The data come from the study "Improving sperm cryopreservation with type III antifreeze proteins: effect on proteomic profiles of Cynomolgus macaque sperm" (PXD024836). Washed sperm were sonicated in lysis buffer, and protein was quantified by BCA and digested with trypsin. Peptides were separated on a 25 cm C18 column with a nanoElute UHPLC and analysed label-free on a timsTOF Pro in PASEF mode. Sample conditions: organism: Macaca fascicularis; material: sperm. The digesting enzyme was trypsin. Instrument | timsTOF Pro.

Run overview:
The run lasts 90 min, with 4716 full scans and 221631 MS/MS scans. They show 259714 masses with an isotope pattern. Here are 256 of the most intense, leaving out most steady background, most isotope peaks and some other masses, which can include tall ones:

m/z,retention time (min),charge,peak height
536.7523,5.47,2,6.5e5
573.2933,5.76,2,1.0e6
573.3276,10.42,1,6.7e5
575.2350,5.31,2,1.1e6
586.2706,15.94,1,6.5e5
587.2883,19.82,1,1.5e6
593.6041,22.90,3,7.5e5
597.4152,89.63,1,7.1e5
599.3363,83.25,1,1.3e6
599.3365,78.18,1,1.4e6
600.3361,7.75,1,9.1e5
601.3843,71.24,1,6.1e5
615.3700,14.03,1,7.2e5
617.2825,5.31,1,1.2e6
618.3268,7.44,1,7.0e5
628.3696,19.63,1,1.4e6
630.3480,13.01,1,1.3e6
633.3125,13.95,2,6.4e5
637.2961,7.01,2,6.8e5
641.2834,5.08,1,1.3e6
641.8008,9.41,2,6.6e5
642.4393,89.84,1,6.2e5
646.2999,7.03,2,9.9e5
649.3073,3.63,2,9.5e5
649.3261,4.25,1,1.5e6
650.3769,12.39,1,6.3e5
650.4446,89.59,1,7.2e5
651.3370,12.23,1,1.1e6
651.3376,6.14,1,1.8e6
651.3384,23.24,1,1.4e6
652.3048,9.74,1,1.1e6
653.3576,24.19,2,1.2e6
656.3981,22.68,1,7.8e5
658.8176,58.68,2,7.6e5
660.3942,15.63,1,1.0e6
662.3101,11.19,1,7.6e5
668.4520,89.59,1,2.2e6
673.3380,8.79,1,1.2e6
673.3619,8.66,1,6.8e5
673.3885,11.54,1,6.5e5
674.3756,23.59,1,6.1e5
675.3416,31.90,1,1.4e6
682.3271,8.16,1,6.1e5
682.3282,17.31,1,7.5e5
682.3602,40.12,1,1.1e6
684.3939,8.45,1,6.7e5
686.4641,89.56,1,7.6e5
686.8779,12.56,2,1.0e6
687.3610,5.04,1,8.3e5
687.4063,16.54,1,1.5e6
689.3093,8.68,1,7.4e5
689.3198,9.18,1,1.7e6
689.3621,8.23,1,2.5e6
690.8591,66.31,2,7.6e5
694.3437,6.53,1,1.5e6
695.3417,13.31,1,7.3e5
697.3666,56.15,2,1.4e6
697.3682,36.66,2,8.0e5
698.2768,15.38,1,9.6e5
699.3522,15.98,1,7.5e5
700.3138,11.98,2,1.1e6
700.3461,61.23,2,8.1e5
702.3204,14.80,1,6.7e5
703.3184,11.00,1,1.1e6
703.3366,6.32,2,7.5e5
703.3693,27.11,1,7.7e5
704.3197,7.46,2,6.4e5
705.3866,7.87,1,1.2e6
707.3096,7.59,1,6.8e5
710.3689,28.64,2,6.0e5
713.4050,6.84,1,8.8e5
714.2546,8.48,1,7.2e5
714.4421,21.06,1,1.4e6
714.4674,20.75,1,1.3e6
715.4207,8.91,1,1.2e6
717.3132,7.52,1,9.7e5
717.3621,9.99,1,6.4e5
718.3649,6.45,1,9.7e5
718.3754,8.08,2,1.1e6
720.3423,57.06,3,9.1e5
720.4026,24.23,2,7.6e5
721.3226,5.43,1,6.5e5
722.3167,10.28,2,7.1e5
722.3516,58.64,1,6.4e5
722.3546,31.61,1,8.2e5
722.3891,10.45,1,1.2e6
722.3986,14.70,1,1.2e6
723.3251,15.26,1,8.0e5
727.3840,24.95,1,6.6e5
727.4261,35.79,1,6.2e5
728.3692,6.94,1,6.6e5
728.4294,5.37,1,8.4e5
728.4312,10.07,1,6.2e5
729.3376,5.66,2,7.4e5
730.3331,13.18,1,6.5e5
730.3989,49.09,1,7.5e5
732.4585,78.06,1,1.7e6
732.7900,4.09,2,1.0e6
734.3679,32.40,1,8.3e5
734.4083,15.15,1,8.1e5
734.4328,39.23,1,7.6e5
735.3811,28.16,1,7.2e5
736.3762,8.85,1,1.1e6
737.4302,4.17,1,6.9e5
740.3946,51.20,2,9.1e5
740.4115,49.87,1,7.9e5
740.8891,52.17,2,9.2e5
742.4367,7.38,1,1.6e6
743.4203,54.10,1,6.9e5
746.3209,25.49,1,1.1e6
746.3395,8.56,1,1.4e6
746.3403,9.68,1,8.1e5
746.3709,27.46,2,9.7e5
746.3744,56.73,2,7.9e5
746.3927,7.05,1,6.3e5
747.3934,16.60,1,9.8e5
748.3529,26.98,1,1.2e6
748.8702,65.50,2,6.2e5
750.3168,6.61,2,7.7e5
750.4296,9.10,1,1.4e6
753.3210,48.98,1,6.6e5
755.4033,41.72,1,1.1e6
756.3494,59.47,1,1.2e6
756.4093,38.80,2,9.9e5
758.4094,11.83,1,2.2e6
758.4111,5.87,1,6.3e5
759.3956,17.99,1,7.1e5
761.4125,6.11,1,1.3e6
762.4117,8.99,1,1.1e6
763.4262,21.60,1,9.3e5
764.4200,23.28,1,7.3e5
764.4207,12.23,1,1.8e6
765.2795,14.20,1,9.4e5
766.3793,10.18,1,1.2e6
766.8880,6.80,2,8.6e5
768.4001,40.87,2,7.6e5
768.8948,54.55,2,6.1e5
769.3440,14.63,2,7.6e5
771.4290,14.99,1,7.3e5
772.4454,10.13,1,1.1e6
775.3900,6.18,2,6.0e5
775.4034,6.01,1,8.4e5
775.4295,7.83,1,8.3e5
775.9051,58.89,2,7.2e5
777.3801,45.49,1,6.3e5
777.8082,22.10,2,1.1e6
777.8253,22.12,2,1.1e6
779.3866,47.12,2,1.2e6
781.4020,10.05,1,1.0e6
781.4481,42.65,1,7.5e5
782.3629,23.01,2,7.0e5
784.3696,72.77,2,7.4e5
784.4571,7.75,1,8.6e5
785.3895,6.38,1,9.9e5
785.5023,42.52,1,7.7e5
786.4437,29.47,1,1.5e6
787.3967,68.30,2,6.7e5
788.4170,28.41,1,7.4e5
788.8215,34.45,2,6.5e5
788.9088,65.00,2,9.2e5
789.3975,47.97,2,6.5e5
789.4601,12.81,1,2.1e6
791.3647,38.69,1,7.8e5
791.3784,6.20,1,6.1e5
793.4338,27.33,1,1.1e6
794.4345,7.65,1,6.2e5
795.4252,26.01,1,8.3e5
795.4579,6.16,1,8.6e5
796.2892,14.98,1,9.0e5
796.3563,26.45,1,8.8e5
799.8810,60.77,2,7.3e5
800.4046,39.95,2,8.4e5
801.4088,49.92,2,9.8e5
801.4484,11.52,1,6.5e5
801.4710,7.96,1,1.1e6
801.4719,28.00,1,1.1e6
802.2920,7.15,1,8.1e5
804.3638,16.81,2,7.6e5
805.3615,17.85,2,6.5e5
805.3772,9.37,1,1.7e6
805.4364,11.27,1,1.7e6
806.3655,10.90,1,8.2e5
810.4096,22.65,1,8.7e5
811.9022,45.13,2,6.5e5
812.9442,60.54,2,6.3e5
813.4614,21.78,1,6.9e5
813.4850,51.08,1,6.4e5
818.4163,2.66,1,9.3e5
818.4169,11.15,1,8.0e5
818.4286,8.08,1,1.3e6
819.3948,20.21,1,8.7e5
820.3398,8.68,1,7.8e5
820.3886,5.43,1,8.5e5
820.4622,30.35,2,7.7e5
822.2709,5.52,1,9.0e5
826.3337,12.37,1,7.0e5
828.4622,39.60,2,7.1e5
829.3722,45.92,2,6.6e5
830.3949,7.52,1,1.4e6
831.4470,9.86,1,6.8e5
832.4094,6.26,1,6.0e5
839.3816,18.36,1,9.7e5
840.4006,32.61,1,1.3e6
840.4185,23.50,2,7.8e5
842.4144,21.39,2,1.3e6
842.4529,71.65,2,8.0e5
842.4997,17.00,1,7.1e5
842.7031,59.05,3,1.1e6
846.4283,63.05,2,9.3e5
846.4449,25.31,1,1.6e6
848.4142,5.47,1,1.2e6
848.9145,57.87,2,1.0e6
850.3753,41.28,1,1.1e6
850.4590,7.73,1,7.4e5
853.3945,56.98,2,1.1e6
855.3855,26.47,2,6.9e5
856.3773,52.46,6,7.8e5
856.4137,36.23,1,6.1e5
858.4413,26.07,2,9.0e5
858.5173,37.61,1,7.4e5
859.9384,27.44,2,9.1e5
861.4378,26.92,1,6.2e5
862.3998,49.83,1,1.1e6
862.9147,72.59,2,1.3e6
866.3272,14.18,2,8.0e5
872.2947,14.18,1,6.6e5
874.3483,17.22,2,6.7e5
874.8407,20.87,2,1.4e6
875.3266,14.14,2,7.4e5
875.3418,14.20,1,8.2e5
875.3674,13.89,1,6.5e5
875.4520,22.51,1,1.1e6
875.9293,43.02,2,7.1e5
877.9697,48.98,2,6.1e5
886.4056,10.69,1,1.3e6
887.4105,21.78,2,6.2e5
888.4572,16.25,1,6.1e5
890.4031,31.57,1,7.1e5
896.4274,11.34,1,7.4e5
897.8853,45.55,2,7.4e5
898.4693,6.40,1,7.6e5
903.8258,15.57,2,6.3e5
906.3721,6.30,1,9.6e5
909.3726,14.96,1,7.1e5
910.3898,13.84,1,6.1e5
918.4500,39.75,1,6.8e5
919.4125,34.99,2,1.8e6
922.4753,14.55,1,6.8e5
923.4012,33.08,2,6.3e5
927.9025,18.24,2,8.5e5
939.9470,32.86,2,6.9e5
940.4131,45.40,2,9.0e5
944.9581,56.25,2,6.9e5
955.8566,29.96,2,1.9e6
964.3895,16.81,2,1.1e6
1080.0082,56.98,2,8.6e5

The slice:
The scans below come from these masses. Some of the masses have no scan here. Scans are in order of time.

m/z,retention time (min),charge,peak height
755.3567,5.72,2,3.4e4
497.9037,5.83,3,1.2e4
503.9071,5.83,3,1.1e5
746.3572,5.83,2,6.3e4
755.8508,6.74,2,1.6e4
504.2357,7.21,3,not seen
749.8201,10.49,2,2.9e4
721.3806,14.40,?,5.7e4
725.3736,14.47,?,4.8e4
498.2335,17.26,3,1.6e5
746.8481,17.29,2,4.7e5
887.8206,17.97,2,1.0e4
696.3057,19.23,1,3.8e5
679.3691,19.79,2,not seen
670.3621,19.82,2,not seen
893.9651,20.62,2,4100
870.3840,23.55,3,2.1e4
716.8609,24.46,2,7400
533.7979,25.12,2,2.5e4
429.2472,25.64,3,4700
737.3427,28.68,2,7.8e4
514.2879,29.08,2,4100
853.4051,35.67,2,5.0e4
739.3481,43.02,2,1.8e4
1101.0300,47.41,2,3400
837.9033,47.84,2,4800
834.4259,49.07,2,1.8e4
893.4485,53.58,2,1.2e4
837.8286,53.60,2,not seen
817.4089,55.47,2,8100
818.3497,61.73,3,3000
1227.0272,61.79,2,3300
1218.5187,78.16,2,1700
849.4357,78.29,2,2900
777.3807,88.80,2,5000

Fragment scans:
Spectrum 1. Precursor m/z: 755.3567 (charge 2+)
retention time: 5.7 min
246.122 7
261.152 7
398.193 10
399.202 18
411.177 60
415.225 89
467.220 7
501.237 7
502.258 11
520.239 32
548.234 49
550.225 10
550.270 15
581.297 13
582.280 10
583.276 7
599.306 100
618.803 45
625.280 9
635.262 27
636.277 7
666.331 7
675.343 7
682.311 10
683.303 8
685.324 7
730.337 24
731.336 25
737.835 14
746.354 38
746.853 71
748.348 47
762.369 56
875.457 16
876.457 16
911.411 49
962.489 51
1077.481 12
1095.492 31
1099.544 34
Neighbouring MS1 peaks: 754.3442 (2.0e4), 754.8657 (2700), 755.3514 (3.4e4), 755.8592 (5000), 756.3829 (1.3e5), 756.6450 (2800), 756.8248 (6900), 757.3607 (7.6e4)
Best candidate: C[Carbamidomethyl]LHHSIYPSPGNK, 0.99
Peak identities: 246.122 (a(2)); 261.152 (y(2)); 411.177 (b(3)); 415.225 (y(4)); 501.237 (int(HSIY)); 502.258 (y(5)); 520.239 (a(4)); 548.234 (b(4)); 550.270 (y(10)(2+)); 581.297 (y(6)-18); 582.280 (y(6)-17); 599.306 (y(6)); 618.803 (y(11)(2+)); 625.280 (b(11)(2+)); 635.262 (b(5)); 666.331 (y(12)-18(2+)); 675.343 (y(12)(2+)); 682.311 (b(12)(2+)); 730.337 (b(6)-18); 746.354 (p-18(2+)); 746.853 (p-17(2+)); 748.348 (b(6)); 762.369 (y(7)); 875.457 (y(8)); 876.457 (y(8) 13C); 911.411 (b(7)); 962.489 (y(9)); 1077.481 (b(9)-18); 1095.492 (b(9)); 1099.544 (y(10))

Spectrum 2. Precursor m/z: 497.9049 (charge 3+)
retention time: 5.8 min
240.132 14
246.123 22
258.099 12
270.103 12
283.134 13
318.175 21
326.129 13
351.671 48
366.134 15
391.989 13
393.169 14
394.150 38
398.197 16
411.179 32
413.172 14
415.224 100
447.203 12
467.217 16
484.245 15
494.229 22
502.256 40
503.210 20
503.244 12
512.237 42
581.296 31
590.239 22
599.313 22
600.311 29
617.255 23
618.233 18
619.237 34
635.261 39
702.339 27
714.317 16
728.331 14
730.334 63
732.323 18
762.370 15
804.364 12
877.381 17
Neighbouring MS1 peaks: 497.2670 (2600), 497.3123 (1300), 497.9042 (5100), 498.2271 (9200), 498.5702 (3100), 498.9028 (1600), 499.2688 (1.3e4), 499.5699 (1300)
Relative to scan 1, this peptide measures about 18.01 Da lighter. Shared peaks include that scan's b(3), y(4), y(5), y(6) and y(7). Moved by the same mass: that scan's b(5) to 617.255, b(6) to 730.334.
Best candidate: C[Carbamidomethyl]LHHS[Dehydrated]IYPSPGNK, 0.75
Peak identities: 246.123 (a(2)); 318.175 (y(3)); 393.169 (b(3)-18); 398.197 (y(4)-17); 411.179 (b(3)); 415.224 (y(4)); 447.203 (b(7)(2+)); 484.245 (y(5)-18); 502.256 (y(5)); 581.296 (y(6)-18); 599.313 (y(6)); 617.255 (b(5)); 702.339 (a(6)); 730.334 (b(6)); 762.370 (y(7))

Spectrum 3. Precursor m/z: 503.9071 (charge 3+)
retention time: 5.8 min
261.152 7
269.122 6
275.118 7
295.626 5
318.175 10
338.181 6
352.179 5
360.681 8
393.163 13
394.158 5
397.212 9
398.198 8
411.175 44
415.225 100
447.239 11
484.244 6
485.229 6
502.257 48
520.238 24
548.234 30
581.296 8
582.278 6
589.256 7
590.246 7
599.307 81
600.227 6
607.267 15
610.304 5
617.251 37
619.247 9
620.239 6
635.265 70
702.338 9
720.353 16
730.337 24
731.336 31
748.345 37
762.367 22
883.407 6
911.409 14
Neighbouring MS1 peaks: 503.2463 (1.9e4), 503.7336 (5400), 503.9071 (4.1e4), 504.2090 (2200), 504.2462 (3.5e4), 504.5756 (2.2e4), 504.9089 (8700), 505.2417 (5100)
The same neutral mass as scan 1, in a different charge state and at about the same time. Shared peaks include scan 1's b(5), b(6), b(7), y(2), y(4), y(5), y(6) and y(7).
Best candidate: C[Carbamidomethyl]LHHSIYPSPGNK, 0.99
Peak identities: 261.152 (y(2)); 269.122 (int(PGN)); 318.175 (y(3)); 393.163 (b(3)-18); 397.212 (y(4)-18); 398.198 (y(4)-17); 411.175 (b(3)); 415.225 (y(4)); 484.244 (y(5)-18); 485.229 (y(5)-17); 502.257 (y(5)); 520.238 (a(4)); 548.234 (b(4)); 581.296 (y(6)-18); 582.278 (y(6)-17); 599.307 (y(6)); 607.267 (a(5)); 617.251 (b(5)-18); 635.265 (b(5)); 720.353 (a(6)); 730.337 (b(6)-18); 748.345 (b(6)); 762.367 (y(7)); 883.407 (a(7)); 911.409 (b(7))

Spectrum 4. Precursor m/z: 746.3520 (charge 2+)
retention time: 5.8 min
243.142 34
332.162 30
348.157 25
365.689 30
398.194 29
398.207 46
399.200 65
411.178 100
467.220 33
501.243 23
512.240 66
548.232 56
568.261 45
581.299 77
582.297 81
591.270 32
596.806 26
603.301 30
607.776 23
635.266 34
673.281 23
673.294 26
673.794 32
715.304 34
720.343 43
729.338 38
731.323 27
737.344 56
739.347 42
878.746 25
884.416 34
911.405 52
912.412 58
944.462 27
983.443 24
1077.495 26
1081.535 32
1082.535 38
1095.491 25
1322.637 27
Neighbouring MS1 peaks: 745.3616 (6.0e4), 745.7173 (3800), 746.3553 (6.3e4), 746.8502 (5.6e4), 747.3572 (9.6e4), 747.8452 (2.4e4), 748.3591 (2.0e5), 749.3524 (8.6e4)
Best candidate: no confident match

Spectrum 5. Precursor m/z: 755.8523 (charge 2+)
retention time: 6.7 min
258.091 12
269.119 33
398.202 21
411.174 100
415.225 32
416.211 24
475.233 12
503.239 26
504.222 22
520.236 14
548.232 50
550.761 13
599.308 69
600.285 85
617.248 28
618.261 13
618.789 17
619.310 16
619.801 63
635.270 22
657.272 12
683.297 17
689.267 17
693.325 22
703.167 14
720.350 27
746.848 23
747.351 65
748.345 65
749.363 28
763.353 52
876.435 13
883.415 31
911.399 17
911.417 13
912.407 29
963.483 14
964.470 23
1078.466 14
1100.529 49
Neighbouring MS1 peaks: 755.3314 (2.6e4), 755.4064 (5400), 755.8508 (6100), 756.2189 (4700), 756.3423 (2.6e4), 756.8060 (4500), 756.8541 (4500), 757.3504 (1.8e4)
Compared with scan 3, the neutral mass is about 0.99 Da heavier. Recurring here: that scan's b(3), b(4), b(5), b(6) and b(7). Shifted by that mass: scan 3's y(4) to 416.211, y(5) to 503.239, y(6) to 600.285, y(7) to 763.353.
Best candidate: C[Carbamidomethyl]LHHSIYPSPGN[Deamidated]K, 0.90
Peak identities: 398.202 (y(4)-18); 411.174 (b(3)); 416.211 (y(4)); 503.239 (y(5)); 548.232 (b(4)); 550.761 (y(10)(2+)); 600.285 (y(6)); 617.248 (b(5)-18); 619.310 (y(11)(2+)); 635.270 (b(5)); 720.350 (a(6)); 746.848 (p-18(2+)); 747.351 (p-17(2+)); 748.345 (b(6)); 763.353 (y(7)); 876.435 (y(8)); 883.415 (a(7)); 911.417 (b(7)); 963.483 (y(9)); 1100.529 (y(10))

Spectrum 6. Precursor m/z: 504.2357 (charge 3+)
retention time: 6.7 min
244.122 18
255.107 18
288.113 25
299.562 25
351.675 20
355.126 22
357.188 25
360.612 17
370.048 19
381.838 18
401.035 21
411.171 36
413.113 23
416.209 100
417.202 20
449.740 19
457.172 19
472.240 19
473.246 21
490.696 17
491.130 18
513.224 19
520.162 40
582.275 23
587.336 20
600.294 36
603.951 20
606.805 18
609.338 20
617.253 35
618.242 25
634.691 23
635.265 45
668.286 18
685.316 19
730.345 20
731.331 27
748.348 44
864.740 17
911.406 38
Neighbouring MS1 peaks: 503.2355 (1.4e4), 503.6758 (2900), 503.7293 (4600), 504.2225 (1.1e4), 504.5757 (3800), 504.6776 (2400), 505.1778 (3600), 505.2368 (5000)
Best candidate: C[Carbamidomethyl]LHHSIYPSPGN[Deamidated]K, 0.45
Peak identities: 416.209 (y(4)); 600.294 (y(6)); 617.253 (b(5)-18); 635.265 (b(5)); 748.348 (b(6)); 911.406 (b(7))

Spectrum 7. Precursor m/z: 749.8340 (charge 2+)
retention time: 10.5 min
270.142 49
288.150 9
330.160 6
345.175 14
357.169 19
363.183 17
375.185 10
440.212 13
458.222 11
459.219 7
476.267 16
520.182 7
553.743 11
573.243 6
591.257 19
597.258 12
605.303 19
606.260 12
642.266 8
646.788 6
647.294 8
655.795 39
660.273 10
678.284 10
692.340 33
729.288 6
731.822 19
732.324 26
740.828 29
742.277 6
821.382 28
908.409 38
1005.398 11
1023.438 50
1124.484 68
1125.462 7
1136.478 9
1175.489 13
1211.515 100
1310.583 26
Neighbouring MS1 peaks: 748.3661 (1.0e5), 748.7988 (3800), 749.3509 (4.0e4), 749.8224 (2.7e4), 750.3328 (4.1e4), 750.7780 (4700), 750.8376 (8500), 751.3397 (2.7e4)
Best candidate: STVSTDSESELESK, 0.99
Peak identities: 270.142 (b(3)-18); 288.150 (b(3)); 330.160 (int(SEL)); 345.175 (y(3)-18); 363.183 (y(3)); 375.185 (b(4)); 458.222 (b(5)-18); 476.267 (y(4)); 553.743 (y(10)-18(2+)); 573.243 (b(6)-18); 591.257 (b(6)); 597.258 (y(11)-18(2+)); 605.303 (y(5)); 606.260 (y(11)(2+)); 646.788 (y(12)-18(2+)); 647.294 (y(12)-18(2+) 13C); 655.795 (y(12)(2+)); 660.273 (b(7)-18); 678.284 (b(7)); 692.340 (y(6)); 740.828 (p-18(2+)); 821.382 (y(7)); 908.409 (y(8)); 1005.398 (b(10)-18); 1023.438 (y(9)); 1124.484 (y(10)); 1136.478 (b(11)); 1211.515 (y(11)); 1310.583 (y(12))

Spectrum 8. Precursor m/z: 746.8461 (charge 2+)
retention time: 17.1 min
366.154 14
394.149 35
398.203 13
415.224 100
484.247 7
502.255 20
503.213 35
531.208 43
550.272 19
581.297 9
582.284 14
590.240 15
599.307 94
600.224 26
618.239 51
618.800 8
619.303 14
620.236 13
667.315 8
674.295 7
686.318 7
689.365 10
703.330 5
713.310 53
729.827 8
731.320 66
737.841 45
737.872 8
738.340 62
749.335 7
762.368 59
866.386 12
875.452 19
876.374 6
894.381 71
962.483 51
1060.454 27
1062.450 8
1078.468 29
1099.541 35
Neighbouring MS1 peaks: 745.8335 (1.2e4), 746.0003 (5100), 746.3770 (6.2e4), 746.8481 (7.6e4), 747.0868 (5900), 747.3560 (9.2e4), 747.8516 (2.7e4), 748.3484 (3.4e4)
Compared with scan 1, the neutral mass is about 17.02 Da lighter. Recurring here: that scan's y(5), y(6), y(7), y(8), y(9), y(10), y(10)(2+) and y(11)(2+). Shifted by that mass: scan 1's b(3) to 394.149, b(4) to 531.208, b(5) to 618.239, b(6) to 731.320, b(7) to 894.381.
Best candidate: C[Pyro-carbamidomethyl]LHHSIYPSPGNK, 0.75
Peak identities: 366.154 (a(3)); 394.149 (b(3)); 398.203 (y(4)-17); 415.224 (y(4)); 484.247 (y(5)-18); 502.255 (y(5)); 503.213 (a(4)); 531.208 (b(4)); 550.272 (y(10)(2+)); 581.297 (y(6)-18); 582.284 (y(6)-17); 590.240 (a(5)); 599.307 (y(6)); 600.224 (b(5)-18); 618.239 (b(5)); 618.800 (y(11)(2+)); 703.330 (a(6)); 713.310 (b(6)-18); 731.320 (b(6)); 737.841 (p-18(2+)); 738.340 (p-18(2+) 13C); 762.368 (y(7)); 866.386 (a(7)); 875.452 (y(8)); 876.374 (b(7)-18); 894.381 (b(7)); 962.483 (y(9)); 1060.454 (b(9)-18); 1078.468 (b(9)); 1099.541 (y(10))

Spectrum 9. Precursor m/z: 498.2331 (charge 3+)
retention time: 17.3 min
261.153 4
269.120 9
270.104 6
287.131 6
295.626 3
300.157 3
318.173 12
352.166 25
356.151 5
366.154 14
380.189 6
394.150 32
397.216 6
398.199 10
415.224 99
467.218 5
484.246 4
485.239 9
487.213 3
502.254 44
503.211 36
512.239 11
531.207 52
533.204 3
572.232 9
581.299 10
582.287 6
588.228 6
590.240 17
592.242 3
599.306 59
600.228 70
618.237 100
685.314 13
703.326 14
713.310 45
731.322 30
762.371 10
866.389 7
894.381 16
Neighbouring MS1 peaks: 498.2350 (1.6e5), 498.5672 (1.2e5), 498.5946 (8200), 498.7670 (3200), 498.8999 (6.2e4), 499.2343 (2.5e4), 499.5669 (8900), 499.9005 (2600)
Compared with scan 1, the neutral mass is about 17.02 Da lighter. Recurring here: that scan's y(2), y(4), y(5), y(6) and y(7). Moved by the same mass: that scan's b(3) to 394.150, b(4) to 531.207, b(5) to 618.237, b(6) to 731.322, b(7) to 894.381.
Best candidate: C[Pyro-carbamidomethyl]LHHSIYPSPGNK, 0.70
Peak identities: 261.153 (y(2)); 269.120 (int(PGN)); 300.157 (y(6)(2+)); 318.173 (y(3)); 356.151 (int(SPGN)); 366.154 (a(3)); 394.150 (b(3)); 397.216 (y(4)-18); 398.199 (y(4)-17); 415.224 (y(4)); 484.246 (y(5)-18); 487.213 (b(8)-18(2+)); 502.254 (y(5)); 503.211 (a(4)); 531.207 (b(4)); 581.299 (y(6)-18); 582.287 (y(6)-17); 590.240 (a(5)); 599.306 (y(6)); 600.228 (b(5)-18); 618.237 (b(5)); 703.326 (a(6)); 713.310 (b(6)-18); 731.322 (b(6)); 762.371 (y(7)); 866.389 (a(7)); 894.381 (b(7))

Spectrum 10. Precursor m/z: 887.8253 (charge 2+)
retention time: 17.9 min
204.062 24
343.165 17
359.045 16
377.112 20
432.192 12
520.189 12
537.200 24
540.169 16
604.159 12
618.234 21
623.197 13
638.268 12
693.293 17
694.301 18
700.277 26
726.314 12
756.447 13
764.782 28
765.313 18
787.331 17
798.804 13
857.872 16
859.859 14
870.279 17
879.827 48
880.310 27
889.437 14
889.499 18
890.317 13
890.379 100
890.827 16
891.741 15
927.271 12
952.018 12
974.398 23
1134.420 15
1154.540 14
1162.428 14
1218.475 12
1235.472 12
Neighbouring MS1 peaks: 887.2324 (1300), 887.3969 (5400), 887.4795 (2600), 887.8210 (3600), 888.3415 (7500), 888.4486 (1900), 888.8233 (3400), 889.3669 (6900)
Best candidate: C[Carbamidomethyl]SEYTC[Carbamidomethyl]SGHGVC[Carbamidomethyl]DSR, 0.90
Peak identities: 377.112 (b(3)); 537.200 (y(4)); 540.169 (b(4)); 618.234 (y(11)(2+)); 623.197 (b(5)-18); 693.293 (y(6)); 798.804 (y(14)-18(2+)); 927.271 (b(8)-18); 974.398 (y(9)); 1134.420 (y(10)); 1235.472 (y(11))

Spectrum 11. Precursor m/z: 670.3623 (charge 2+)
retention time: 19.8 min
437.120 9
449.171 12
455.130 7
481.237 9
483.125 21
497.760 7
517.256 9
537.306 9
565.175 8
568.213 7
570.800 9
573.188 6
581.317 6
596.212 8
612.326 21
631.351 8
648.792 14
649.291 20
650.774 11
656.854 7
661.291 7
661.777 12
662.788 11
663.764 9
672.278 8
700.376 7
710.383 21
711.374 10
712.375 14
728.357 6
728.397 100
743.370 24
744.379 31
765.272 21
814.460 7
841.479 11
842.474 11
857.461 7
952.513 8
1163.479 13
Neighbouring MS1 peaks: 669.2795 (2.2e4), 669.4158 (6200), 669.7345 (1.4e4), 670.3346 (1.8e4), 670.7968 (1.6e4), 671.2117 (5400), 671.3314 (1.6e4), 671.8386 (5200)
Best candidate: LST[Dehydrated]SQIPQSQIR, 0.15 or LS[Dehydrated]TSQIPQSQIR, 0.10 or LSTS[Dehydrated]QIPQSQIR, 0.10
Peak identities (first sequence): 481.237 (b(5)-18); 612.326 (b(6)); 631.351 (y(5)); 710.383 (y(6)-18); 711.374 (y(6)-17); 728.397 (y(6)); 841.479 (y(7)); 952.513 (y(8)-17)

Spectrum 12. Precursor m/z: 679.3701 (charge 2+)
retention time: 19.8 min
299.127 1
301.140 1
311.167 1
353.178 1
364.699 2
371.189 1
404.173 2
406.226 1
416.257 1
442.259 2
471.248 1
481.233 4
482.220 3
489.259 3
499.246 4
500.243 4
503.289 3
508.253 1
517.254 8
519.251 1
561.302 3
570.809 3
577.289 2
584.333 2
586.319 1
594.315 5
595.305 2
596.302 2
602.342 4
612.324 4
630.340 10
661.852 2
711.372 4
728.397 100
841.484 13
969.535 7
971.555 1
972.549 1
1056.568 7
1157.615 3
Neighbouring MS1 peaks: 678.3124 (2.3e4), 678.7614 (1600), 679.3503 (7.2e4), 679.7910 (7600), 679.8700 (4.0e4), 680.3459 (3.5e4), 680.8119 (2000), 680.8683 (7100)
Best candidate: LSTSQIPQSQIR, 0.99
Peak identities: 364.699 (y(6)(2+)); 371.189 (b(4)-18); 404.173 (int(STSQ)); 416.257 (y(3)); 489.259 (a(5)); 499.246 (b(5)-18); 503.289 (y(4)); 517.254 (b(5)); 602.342 (a(6)); 612.324 (b(6)-18); 630.340 (b(6)); 711.372 (y(6)-17); 728.397 (y(6)); 841.484 (y(7)); 969.535 (y(8)); 1056.568 (y(9)); 1157.615 (y(10))

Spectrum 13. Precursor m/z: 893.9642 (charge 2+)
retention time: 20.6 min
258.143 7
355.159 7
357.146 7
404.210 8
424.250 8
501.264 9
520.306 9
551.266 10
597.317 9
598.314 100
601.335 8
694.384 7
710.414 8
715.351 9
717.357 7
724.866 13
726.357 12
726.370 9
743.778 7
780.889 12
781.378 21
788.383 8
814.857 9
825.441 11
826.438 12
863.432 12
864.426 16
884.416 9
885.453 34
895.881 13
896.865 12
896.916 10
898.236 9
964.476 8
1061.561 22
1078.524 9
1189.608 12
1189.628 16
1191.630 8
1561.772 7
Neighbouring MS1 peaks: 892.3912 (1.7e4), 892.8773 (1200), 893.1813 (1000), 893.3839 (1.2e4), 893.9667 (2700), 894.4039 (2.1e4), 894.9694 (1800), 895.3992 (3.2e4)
Best candidate: LLNQLQDVHQPPQEK, 0.99
Peak identities: 258.143 (y(2)-18); 355.159 (int(PQE)); 404.210 (y(3)); 501.264 (y(4)); 598.314 (y(5)); 710.414 (b(6)); 715.351 (y(12)-17(2+)); 726.370 (y(6)); 780.889 (y(13)(2+)); 825.441 (b(7)); 863.432 (y(7)); 885.453 (p-17(2+)); 1061.561 (b(9)); 1189.628 (b(10))

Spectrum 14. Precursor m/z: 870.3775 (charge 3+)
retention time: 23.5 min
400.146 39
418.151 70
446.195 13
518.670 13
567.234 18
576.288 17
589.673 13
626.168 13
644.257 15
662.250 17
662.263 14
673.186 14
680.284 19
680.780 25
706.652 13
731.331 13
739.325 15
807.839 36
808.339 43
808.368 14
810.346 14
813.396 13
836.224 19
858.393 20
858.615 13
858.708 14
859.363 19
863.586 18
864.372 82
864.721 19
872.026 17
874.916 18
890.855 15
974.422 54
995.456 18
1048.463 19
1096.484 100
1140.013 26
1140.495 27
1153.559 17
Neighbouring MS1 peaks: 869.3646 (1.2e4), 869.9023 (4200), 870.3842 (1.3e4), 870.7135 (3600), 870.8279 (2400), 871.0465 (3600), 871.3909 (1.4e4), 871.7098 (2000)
Best candidate: ESNSPFPVHPGTPEC[Carbamidomethyl]C[Carbamidomethyl]THEGLEK, 0.90
Peak identities: 400.146 (b(4)-18); 418.151 (b(4)); 567.234 (y(9)(2+)); 644.257 (b(6)-18); 662.263 (b(6)); 680.284 (y(11)(2+)); 680.780 (y(11)(2+) 13C); 807.839 (y(14)(2+)); 808.339 (y(14)(2+) 13C); 810.346 (b(15)-17(2+)); 813.396 (y(7)); 858.393 (b(8)); 864.372 (p-18(3+)); 864.721 (p-17(3+)); 974.422 (y(17)(2+)); 995.456 (b(9)); 1096.484 (y(19)(2+)); 1140.013 (y(20)(2+))

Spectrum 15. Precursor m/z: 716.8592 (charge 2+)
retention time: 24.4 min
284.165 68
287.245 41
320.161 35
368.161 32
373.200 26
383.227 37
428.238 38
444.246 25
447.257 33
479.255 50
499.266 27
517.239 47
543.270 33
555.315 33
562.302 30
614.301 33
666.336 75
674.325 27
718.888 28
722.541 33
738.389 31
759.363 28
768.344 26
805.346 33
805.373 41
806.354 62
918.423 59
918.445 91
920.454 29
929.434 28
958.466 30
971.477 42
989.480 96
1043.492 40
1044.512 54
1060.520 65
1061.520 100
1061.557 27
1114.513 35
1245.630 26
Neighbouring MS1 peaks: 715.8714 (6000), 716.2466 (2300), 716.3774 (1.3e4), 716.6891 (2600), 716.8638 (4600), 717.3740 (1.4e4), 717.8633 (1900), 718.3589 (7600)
Best candidate: TSLAAALDENKDGK, 0.90
Peak identities: 284.165 (b(3)-18); 373.200 (b(4)); 444.246 (b(5)); 447.257 (y(4)); 614.301 (y(12)-17(2+)); 666.336 (y(13)(2+)); 805.373 (y(7)); 918.445 (y(8)); 971.477 (y(9)-18); 989.480 (y(9)); 1043.492 (y(10)-17); 1060.520 (y(10)); 1114.513 (y(11)-17)

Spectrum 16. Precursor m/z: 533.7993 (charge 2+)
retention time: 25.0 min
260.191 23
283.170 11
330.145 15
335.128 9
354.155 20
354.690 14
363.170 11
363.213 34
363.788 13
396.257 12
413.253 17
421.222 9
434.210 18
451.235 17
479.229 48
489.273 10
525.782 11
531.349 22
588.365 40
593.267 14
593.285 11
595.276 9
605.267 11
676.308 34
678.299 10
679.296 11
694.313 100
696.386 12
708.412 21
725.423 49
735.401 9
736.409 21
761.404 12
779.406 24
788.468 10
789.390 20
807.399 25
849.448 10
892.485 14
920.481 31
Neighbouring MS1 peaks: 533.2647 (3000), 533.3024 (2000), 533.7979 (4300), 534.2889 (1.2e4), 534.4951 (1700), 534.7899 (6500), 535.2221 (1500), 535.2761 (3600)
Best candidate: AGNVHGGTILK, 0.99
Peak identities: 260.191 (y(2)); 363.213 (y(7)(2+)); 451.235 (a(5)); 479.229 (b(5)); 489.273 (y(10)-18(2+)); 531.349 (y(5)); 588.365 (y(6)); 593.267 (b(7)); 676.308 (b(8)-18); 694.313 (b(8)); 725.423 (y(7)); 779.406 (a(9)); 789.390 (b(9)-18); 807.399 (b(9)); 892.485 (a(10)); 920.481 (b(10))

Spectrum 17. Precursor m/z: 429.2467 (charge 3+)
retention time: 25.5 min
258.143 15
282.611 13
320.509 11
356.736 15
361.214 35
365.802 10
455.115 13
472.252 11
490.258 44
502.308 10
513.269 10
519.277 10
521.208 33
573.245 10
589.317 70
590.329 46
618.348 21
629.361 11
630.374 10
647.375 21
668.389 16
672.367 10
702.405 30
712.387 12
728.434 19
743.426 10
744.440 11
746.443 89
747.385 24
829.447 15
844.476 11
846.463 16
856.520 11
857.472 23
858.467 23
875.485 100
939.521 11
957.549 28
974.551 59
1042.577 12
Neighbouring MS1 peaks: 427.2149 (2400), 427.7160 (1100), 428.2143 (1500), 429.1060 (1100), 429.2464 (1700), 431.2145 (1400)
Best candidate: PTLVEVSRSLGK, 0.40
Peak identities: 258.143 (int(SLG)); 472.252 (int(EVSR)); 629.361 (y(6)-18); 647.375 (y(6)); 728.434 (y(7)-18); 746.443 (y(7)); 857.472 (y(8)-18); 858.467 (y(8)-17); 875.485 (y(8)); 957.549 (y(9)-17); 974.551 (y(9))

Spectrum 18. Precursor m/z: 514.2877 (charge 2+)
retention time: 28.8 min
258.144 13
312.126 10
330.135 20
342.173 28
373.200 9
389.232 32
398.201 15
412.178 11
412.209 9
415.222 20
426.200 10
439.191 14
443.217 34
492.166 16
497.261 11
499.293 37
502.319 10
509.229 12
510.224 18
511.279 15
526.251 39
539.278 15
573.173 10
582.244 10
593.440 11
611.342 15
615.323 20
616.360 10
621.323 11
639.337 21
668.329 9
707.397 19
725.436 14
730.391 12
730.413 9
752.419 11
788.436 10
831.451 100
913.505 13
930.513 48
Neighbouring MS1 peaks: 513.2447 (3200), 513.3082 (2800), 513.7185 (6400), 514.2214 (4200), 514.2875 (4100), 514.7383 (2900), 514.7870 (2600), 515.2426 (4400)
Best candidate: PVTNNLLEK, 0.99
Peak identities: 258.144 (y(2)-18); 312.126 (int(TNN-18)); 330.135 (int(TNN)); 342.173 (int(NNL)); 389.232 (y(3)); 412.209 (b(4)); 443.217 (int(TNNL)); 502.319 (y(4)); 509.229 (b(5)-17); 526.251 (b(5)); 611.342 (a(6)); 616.360 (y(5)); 621.323 (b(6)-18); 639.337 (b(6)); 730.413 (y(6)); 752.419 (b(7)); 831.451 (y(7)); 913.505 (y(8)-17); 930.513 (y(8))

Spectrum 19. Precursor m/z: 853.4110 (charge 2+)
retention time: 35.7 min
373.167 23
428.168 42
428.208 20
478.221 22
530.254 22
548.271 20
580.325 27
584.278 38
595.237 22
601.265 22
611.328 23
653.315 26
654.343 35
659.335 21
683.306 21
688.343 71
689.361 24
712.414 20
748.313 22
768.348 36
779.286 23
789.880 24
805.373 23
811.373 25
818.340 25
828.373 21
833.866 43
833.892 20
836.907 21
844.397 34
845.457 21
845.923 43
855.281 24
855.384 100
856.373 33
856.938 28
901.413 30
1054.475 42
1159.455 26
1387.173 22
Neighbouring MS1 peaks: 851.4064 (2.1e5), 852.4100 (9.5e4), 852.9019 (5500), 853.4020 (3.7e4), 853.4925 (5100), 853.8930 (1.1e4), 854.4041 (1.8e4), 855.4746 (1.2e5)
Best candidate: DTNPIIFHDSEYVR, 0.45
Peak identities: 653.315 (y(5)); 654.343 (b(6)); 688.343 (y(11)(2+)); 768.348 (y(6)); 844.397 (p-18(2+))

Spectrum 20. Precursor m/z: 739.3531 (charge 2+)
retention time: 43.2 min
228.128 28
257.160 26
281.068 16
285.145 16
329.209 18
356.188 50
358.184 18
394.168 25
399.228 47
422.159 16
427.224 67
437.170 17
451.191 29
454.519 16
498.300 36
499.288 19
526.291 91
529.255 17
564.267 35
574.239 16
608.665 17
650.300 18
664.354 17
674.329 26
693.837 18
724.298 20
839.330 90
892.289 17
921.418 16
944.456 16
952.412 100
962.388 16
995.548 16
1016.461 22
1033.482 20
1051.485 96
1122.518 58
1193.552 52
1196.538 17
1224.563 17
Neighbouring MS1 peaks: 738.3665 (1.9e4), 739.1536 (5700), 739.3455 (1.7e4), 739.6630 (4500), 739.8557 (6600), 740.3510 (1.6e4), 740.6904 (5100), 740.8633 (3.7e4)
Best candidate: AGGVAAVIDC[Carbamidomethyl]IGSC[Carbamidomethyl]K, 0.99
Peak identities: 356.188 (b(5)); 394.168 (y(3)); 399.228 (a(6)); 427.224 (b(6)); 451.191 (y(4)); 498.300 (a(7)); 526.291 (b(7)); 564.267 (y(5)); 724.298 (y(6)); 839.330 (y(7)); 952.412 (y(8)); 1033.482 (y(9)-18); 1051.485 (y(9)); 1122.518 (y(10)); 1193.552 (y(11))

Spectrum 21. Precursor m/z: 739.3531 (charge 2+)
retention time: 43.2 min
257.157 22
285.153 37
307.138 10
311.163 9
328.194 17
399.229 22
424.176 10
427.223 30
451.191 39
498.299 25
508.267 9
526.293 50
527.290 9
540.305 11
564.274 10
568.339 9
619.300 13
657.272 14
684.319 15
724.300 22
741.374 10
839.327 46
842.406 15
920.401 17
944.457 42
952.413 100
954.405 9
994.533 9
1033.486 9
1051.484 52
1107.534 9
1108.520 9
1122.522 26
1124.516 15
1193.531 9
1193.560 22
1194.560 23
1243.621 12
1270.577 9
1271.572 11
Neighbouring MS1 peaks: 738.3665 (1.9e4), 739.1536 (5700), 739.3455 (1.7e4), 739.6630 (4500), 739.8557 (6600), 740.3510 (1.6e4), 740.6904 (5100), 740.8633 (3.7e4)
The same precursor as scan 20 and at about the same time. Shared peaks include scan 20's y(4), y(5), y(6), y(7), y(8), y(9), y(10) and y(11).
Best candidate: AGGVAAVIDC[Carbamidomethyl]IGSC[Carbamidomethyl]K, 0.99
Peak identities: 257.157 (a(4)); 285.153 (b(4)); 307.138 (y(2)); 399.229 (a(6)); 427.223 (b(6)); 451.191 (y(4)); 498.299 (a(7)); 526.293 (b(7)); 564.274 (y(5)); 724.300 (y(6)); 839.327 (y(7)); 952.413 (y(8)); 1033.486 (y(9)-18); 1051.484 (y(9)); 1122.522 (y(10)); 1193.560 (y(11)); 1194.560 (y(11) 13C)

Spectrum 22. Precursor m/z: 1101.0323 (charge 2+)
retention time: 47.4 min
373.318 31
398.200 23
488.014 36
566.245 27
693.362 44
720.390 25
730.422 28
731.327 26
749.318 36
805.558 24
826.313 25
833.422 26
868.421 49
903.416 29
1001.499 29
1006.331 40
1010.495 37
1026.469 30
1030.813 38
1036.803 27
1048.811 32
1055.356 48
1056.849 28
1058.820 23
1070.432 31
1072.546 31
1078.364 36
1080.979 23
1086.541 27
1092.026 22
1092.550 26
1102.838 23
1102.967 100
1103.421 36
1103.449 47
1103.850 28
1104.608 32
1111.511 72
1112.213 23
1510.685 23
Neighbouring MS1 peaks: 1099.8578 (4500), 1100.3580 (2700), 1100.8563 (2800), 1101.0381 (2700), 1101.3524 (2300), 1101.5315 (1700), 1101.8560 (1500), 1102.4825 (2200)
Best candidate: NQQGHPSPPPAPGPFPQATLY, 0.50
Peak identities: 731.327 (b(7)-18); 749.318 (b(7)); 1001.499 (b(20)-18(2+)); 1010.495 (b(20)(2+)); 1072.546 (y(10)-18); 1092.026 (p-18(2+)); 1092.550 (p-17(2+)); 1111.511 (b(11))

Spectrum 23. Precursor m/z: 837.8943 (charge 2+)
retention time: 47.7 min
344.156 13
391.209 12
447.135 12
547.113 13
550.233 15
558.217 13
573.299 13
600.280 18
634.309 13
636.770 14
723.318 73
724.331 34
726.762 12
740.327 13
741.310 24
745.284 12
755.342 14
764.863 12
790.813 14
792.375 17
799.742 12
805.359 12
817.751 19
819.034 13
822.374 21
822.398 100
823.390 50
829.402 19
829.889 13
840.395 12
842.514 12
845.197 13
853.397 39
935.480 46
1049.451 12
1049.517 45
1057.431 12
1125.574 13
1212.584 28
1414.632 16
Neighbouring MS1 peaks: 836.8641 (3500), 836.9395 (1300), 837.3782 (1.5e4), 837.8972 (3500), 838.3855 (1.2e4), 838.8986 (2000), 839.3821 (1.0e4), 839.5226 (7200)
Best candidate: FLSDYNIVC[Carbamidomethyl]SSEIK, 0.90
Peak identities: 723.318 (y(6)); 740.327 (b(6)); 805.359 (y(7)-17); 822.398 (y(7)); 829.402 (p-17(2+)); 853.397 (b(7)); 935.480 (y(8)); 1049.517 (y(9)); 1212.584 (y(10)); 1414.632 (y(12))

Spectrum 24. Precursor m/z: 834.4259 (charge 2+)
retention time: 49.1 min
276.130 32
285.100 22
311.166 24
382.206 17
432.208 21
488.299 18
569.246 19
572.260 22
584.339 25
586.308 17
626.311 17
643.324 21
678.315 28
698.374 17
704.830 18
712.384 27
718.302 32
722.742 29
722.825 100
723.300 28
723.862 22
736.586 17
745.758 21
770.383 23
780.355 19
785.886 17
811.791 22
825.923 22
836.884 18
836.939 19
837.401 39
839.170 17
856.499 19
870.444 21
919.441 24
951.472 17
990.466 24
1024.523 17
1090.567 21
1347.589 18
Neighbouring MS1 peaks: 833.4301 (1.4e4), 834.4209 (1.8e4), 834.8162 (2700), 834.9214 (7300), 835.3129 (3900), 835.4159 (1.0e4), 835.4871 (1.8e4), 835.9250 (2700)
Best candidate: PNVAVYPHNGMIDLK, 0.55
Peak identities: 311.166 (b(3)); 382.206 (b(4)); 488.299 (y(4)); 626.311 (b(6)-18); 704.830 (b(13)(2+)); 785.886 (y(14)(2+)); 825.923 (p-17(2+)); 1024.523 (y(9))

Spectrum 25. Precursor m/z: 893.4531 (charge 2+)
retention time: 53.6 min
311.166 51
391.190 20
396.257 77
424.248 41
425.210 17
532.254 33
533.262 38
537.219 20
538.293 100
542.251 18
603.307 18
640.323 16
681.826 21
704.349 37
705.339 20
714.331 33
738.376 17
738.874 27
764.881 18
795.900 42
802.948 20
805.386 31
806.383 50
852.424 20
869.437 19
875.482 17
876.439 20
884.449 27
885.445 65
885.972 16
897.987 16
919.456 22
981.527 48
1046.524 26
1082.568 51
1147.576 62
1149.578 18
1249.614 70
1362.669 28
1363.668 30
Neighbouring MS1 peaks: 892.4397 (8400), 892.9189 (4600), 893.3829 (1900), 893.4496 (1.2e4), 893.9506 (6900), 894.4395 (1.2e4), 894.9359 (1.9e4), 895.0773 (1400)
Best candidate: PVNINTTQITTAYGHR, 0.99
Peak identities: 311.166 (b(3)); 396.257 (a(4)); 424.248 (b(4)); 532.254 (y(4)); 538.293 (b(5)); 603.307 (y(5)); 681.826 (y(12)(2+)); 704.349 (y(6)); 738.376 (y(13)(2+)); 738.874 (y(13)(2+) 13C); 805.386 (y(7)); 884.449 (p-18(2+)); 981.527 (b(9)); 1046.524 (y(9)); 1082.568 (b(10)); 1147.576 (y(10)); 1362.669 (y(12)); 1363.668 (y(12) 13C)

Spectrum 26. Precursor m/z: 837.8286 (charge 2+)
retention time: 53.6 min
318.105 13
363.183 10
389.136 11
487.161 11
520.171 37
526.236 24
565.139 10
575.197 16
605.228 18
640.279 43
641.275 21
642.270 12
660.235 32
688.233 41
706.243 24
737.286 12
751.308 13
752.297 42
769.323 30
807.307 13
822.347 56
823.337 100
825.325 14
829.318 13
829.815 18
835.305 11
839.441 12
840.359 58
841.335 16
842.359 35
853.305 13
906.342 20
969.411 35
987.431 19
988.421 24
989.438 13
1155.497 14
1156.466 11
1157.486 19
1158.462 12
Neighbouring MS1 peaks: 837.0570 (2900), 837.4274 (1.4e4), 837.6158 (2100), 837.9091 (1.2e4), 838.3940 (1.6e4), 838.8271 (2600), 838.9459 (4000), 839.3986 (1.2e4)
Best candidate: AMDSDWFAE[Dehydrated]NYMGR, 0.55
Peak identities: 318.105 (b(3)); 363.183 (y(3)); 520.171 (b(5)); 526.236 (y(4)); 640.279 (y(5)); 688.233 (b(6)-18); 706.243 (b(6)); 751.308 (y(6)); 822.347 (y(7)); 829.318 (p-17(2+)); 829.815 (p-17(2+) 13C); 835.305 (b(7)-18); 853.305 (b(7)); 906.342 (b(8)-18); 969.411 (y(8)); 1155.497 (y(9))

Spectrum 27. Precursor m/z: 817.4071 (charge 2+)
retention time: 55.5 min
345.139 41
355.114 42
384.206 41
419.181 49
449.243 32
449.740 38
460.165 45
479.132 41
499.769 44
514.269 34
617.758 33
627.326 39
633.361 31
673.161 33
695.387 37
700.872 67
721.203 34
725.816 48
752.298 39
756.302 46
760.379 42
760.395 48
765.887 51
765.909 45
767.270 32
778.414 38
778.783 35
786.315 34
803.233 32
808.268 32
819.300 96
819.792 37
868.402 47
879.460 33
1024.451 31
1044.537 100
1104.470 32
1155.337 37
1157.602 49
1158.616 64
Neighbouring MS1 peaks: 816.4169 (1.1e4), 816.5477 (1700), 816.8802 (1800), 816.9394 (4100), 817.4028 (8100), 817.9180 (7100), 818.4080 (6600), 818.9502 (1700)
Best candidate: VFHLPTTTFIGGQES, 0.45
Peak identities: 345.139 (y(3)-18); 384.206 (b(3)); 449.243 (b(8)(2+)); 460.165 (y(5)-17); 627.326 (b(12)-18(2+)); 695.387 (b(6)); 778.414 (b(7)-18); 879.460 (b(8)-18); 1044.537 (b(9))

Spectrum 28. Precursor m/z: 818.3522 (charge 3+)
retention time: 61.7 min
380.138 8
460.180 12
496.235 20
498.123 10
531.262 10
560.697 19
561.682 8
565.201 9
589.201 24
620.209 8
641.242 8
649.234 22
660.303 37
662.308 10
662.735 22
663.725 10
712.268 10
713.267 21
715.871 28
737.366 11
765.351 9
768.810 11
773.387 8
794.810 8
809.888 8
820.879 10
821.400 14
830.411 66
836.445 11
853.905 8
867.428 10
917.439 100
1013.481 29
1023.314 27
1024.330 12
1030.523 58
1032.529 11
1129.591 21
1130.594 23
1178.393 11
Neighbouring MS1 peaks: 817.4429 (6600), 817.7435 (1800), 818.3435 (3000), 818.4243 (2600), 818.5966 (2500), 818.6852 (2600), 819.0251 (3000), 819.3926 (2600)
Best candidate: C[Carbamidomethyl]VEAC[Carbamidomethyl]EC[Carbamidomethyl]NPGFVLSGLEC[Carbamidomethyl]VPR, 0.99
Peak identities: 460.180 (b(4)); 531.262 (y(4)); 620.209 (b(5)); 660.303 (y(5)); 715.871 (y(13)(2+)); 773.387 (y(6)); 830.411 (y(7)); 917.439 (y(8)); 1023.314 (b(8)); 1030.523 (y(9)); 1129.591 (y(10)); 1130.594 (y(10) 13C)

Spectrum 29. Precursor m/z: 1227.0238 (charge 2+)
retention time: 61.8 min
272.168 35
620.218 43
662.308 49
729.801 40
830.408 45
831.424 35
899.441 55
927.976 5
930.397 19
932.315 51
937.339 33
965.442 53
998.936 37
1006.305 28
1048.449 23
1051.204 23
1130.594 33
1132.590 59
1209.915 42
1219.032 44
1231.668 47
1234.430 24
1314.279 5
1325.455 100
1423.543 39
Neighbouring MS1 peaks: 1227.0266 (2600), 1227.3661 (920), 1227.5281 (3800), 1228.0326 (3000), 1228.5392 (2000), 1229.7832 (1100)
Best candidate: C[Carbamidomethyl]VEAC[Carbamidomethyl]EC[Carbamidomethyl]NPGFVLSGLEC[Carbamidomethyl]VPR, 0.60
Peak identities: 272.168 (y(2)); 620.218 (b(5)); 830.408 (y(7)); 899.441 (y(8)-18); 1006.305 (b(8)-17); 1423.543 (b(12))

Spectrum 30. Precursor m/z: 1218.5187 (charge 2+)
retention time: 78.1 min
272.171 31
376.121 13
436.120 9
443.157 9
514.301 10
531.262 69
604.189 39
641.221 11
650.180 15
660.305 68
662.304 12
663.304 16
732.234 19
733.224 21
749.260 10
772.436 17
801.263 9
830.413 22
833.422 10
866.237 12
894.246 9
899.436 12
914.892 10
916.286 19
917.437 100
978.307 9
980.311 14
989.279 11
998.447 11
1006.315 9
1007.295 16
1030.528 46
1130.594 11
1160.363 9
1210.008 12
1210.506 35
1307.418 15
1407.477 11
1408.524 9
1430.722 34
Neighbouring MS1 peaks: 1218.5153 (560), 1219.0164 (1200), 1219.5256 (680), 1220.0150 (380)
Against scan 28, the neutral mass is about 17.01 Da lighter. Recurring here: that scan's y(4), y(5), y(7), y(8) and y(9). Shifted by that mass: scan 28's b(4) to 443.157, b(8) to 1006.315.
Best candidate: C[Pyro-carbamidomethyl]VEAC[Carbamidomethyl]EC[Carbamidomethyl]NPGFVLSGLEC[Carbamidomethyl]VPR, 0.70
Peak identities: 272.171 (y(2)); 443.157 (b(4)); 514.301 (int(PGFVL)); 531.262 (y(4)); 660.305 (y(5)); 732.234 (b(6)); 830.413 (y(7)); 899.436 (y(8)-18); 917.437 (y(8)); 978.307 (a(8)); 989.279 (b(8)-17); 1006.315 (b(8)); 1030.528 (y(9)); 1160.363 (b(10)); 1210.008 (p-17(2+)); 1307.418 (b(11)); 1430.722 (y(13))

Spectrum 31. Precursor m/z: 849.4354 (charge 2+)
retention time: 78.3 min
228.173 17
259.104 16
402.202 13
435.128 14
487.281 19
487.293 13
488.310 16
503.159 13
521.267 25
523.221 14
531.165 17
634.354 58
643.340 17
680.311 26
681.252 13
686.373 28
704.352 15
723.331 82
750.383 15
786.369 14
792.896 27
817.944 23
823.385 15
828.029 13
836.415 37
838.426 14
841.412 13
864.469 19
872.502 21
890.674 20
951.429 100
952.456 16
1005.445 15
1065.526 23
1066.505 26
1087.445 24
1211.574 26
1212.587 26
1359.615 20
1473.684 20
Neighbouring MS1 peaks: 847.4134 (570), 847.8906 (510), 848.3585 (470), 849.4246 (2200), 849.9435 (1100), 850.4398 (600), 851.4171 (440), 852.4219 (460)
Best candidate: ILLM[Oxidation]FLDIC[Carbamidomethyl]SELSK, 0.90
Peak identities: 487.293 (b(4)); 634.354 (b(5)); 723.331 (y(6)); 792.896 (y(13)(2+)); 836.415 (y(7)); 951.429 (y(8)); 1211.574 (y(10)); 1212.587 (y(10) 13C)

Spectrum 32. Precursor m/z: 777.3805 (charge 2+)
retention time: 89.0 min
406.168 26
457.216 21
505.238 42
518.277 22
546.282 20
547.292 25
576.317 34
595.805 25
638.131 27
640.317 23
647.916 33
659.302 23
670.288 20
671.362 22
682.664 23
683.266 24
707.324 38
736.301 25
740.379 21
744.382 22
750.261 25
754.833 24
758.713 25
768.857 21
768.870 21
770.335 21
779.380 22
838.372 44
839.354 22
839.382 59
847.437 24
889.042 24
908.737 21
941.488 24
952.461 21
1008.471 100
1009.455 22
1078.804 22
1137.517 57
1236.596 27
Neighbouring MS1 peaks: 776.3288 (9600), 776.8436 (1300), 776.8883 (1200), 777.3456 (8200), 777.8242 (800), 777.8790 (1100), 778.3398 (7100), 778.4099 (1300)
Best candidate: FGIVEGLMTTVHSY, 0.99
Peak identities: 406.168 (y(3)); 505.238 (y(4)); 546.282 (b(5)); 707.324 (y(6)); 768.870 (p-17(2+)); 838.372 (y(7)); 847.437 (b(8)); 1008.471 (y(9)); 1137.517 (y(10)); 1236.596 (y(11))

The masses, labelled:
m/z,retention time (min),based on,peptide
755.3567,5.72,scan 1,C[Carbamidomethyl]LHHSIYPSPGNK
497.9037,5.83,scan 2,C[Carbamidomethyl]LHHS[Dehydrated]IYPSPGNK (uncertain)
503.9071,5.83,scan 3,C[Carbamidomethyl]LHHSIYPSPGNK
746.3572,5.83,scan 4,unknown
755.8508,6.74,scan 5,C[Carbamidomethyl]LHHSIYPSPGN[Deamidated]K
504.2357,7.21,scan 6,C[Carbamidomethyl]LHHSIYPSPGN[Deamidated]K (only a guess)
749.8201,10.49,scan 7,STVSTDSESELESK
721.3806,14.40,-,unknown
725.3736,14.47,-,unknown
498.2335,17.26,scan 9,C[Pyro-carbamidomethyl]LHHSIYPSPGNK (uncertain)
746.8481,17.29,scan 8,C[Pyro-carbamidomethyl]LHHSIYPSPGNK (uncertain)
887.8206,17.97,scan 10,C[Carbamidomethyl]SEYTC[Carbamidomethyl]SGHGVC[Carbamidomethyl]DSR
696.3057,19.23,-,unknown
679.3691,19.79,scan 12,LSTSQIPQSQIR
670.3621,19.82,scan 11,LST[Dehydrated]SQIPQSQIR (only a guess)
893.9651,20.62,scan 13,LLNQLQDVHQPPQEK
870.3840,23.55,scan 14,ESNSPFPVHPGTPEC[Carbamidomethyl]C[Carbamidomethyl]THEGLEK
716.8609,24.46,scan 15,TSLAAALDENKDGK
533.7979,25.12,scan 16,AGNVHGGTILK
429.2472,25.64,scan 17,PTLVEVSRSLGK (only a guess)
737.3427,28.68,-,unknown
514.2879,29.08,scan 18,PVTNNLLEK
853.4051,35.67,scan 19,DTNPIIFHDSEYVR (only a guess)
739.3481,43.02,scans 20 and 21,AGGVAAVIDC[Carbamidomethyl]IGSC[Carbamidomethyl]K
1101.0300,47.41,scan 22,NQQGHPSPPPAPGPFPQATLY (uncertain)
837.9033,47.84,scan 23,FLSDYNIVC[Carbamidomethyl]SSEIK
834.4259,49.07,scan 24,PNVAVYPHNGMIDLK (uncertain)
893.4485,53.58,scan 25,PVNINTTQITTAYGHR
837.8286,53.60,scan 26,AMDSDWFAE[Dehydrated]NYMGR (uncertain)
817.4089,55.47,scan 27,VFHLPTTTFIGGQES (only a guess)
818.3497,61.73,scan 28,C[Carbamidomethyl]VEAC[Carbamidomethyl]EC[Carbamidomethyl]NPGFVLSGLEC[Carbamidomethyl]VPR
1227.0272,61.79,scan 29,C[Carbamidomethyl]VEAC[Carbamidomethyl]EC[Carbamidomethyl]NPGFVLSGLEC[Carbamidomethyl]VPR (uncertain)
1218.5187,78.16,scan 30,C[Pyro-carbamidomethyl]VEAC[Carbamidomethyl]EC[Carbamidomethyl]NPGFVLSGLEC[Carbamidomethyl]VPR (uncertain)
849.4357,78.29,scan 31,ILLM[Oxidation]FLDIC[Carbamidomethyl]SELSK
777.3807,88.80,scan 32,FGIVEGLMTTVHSY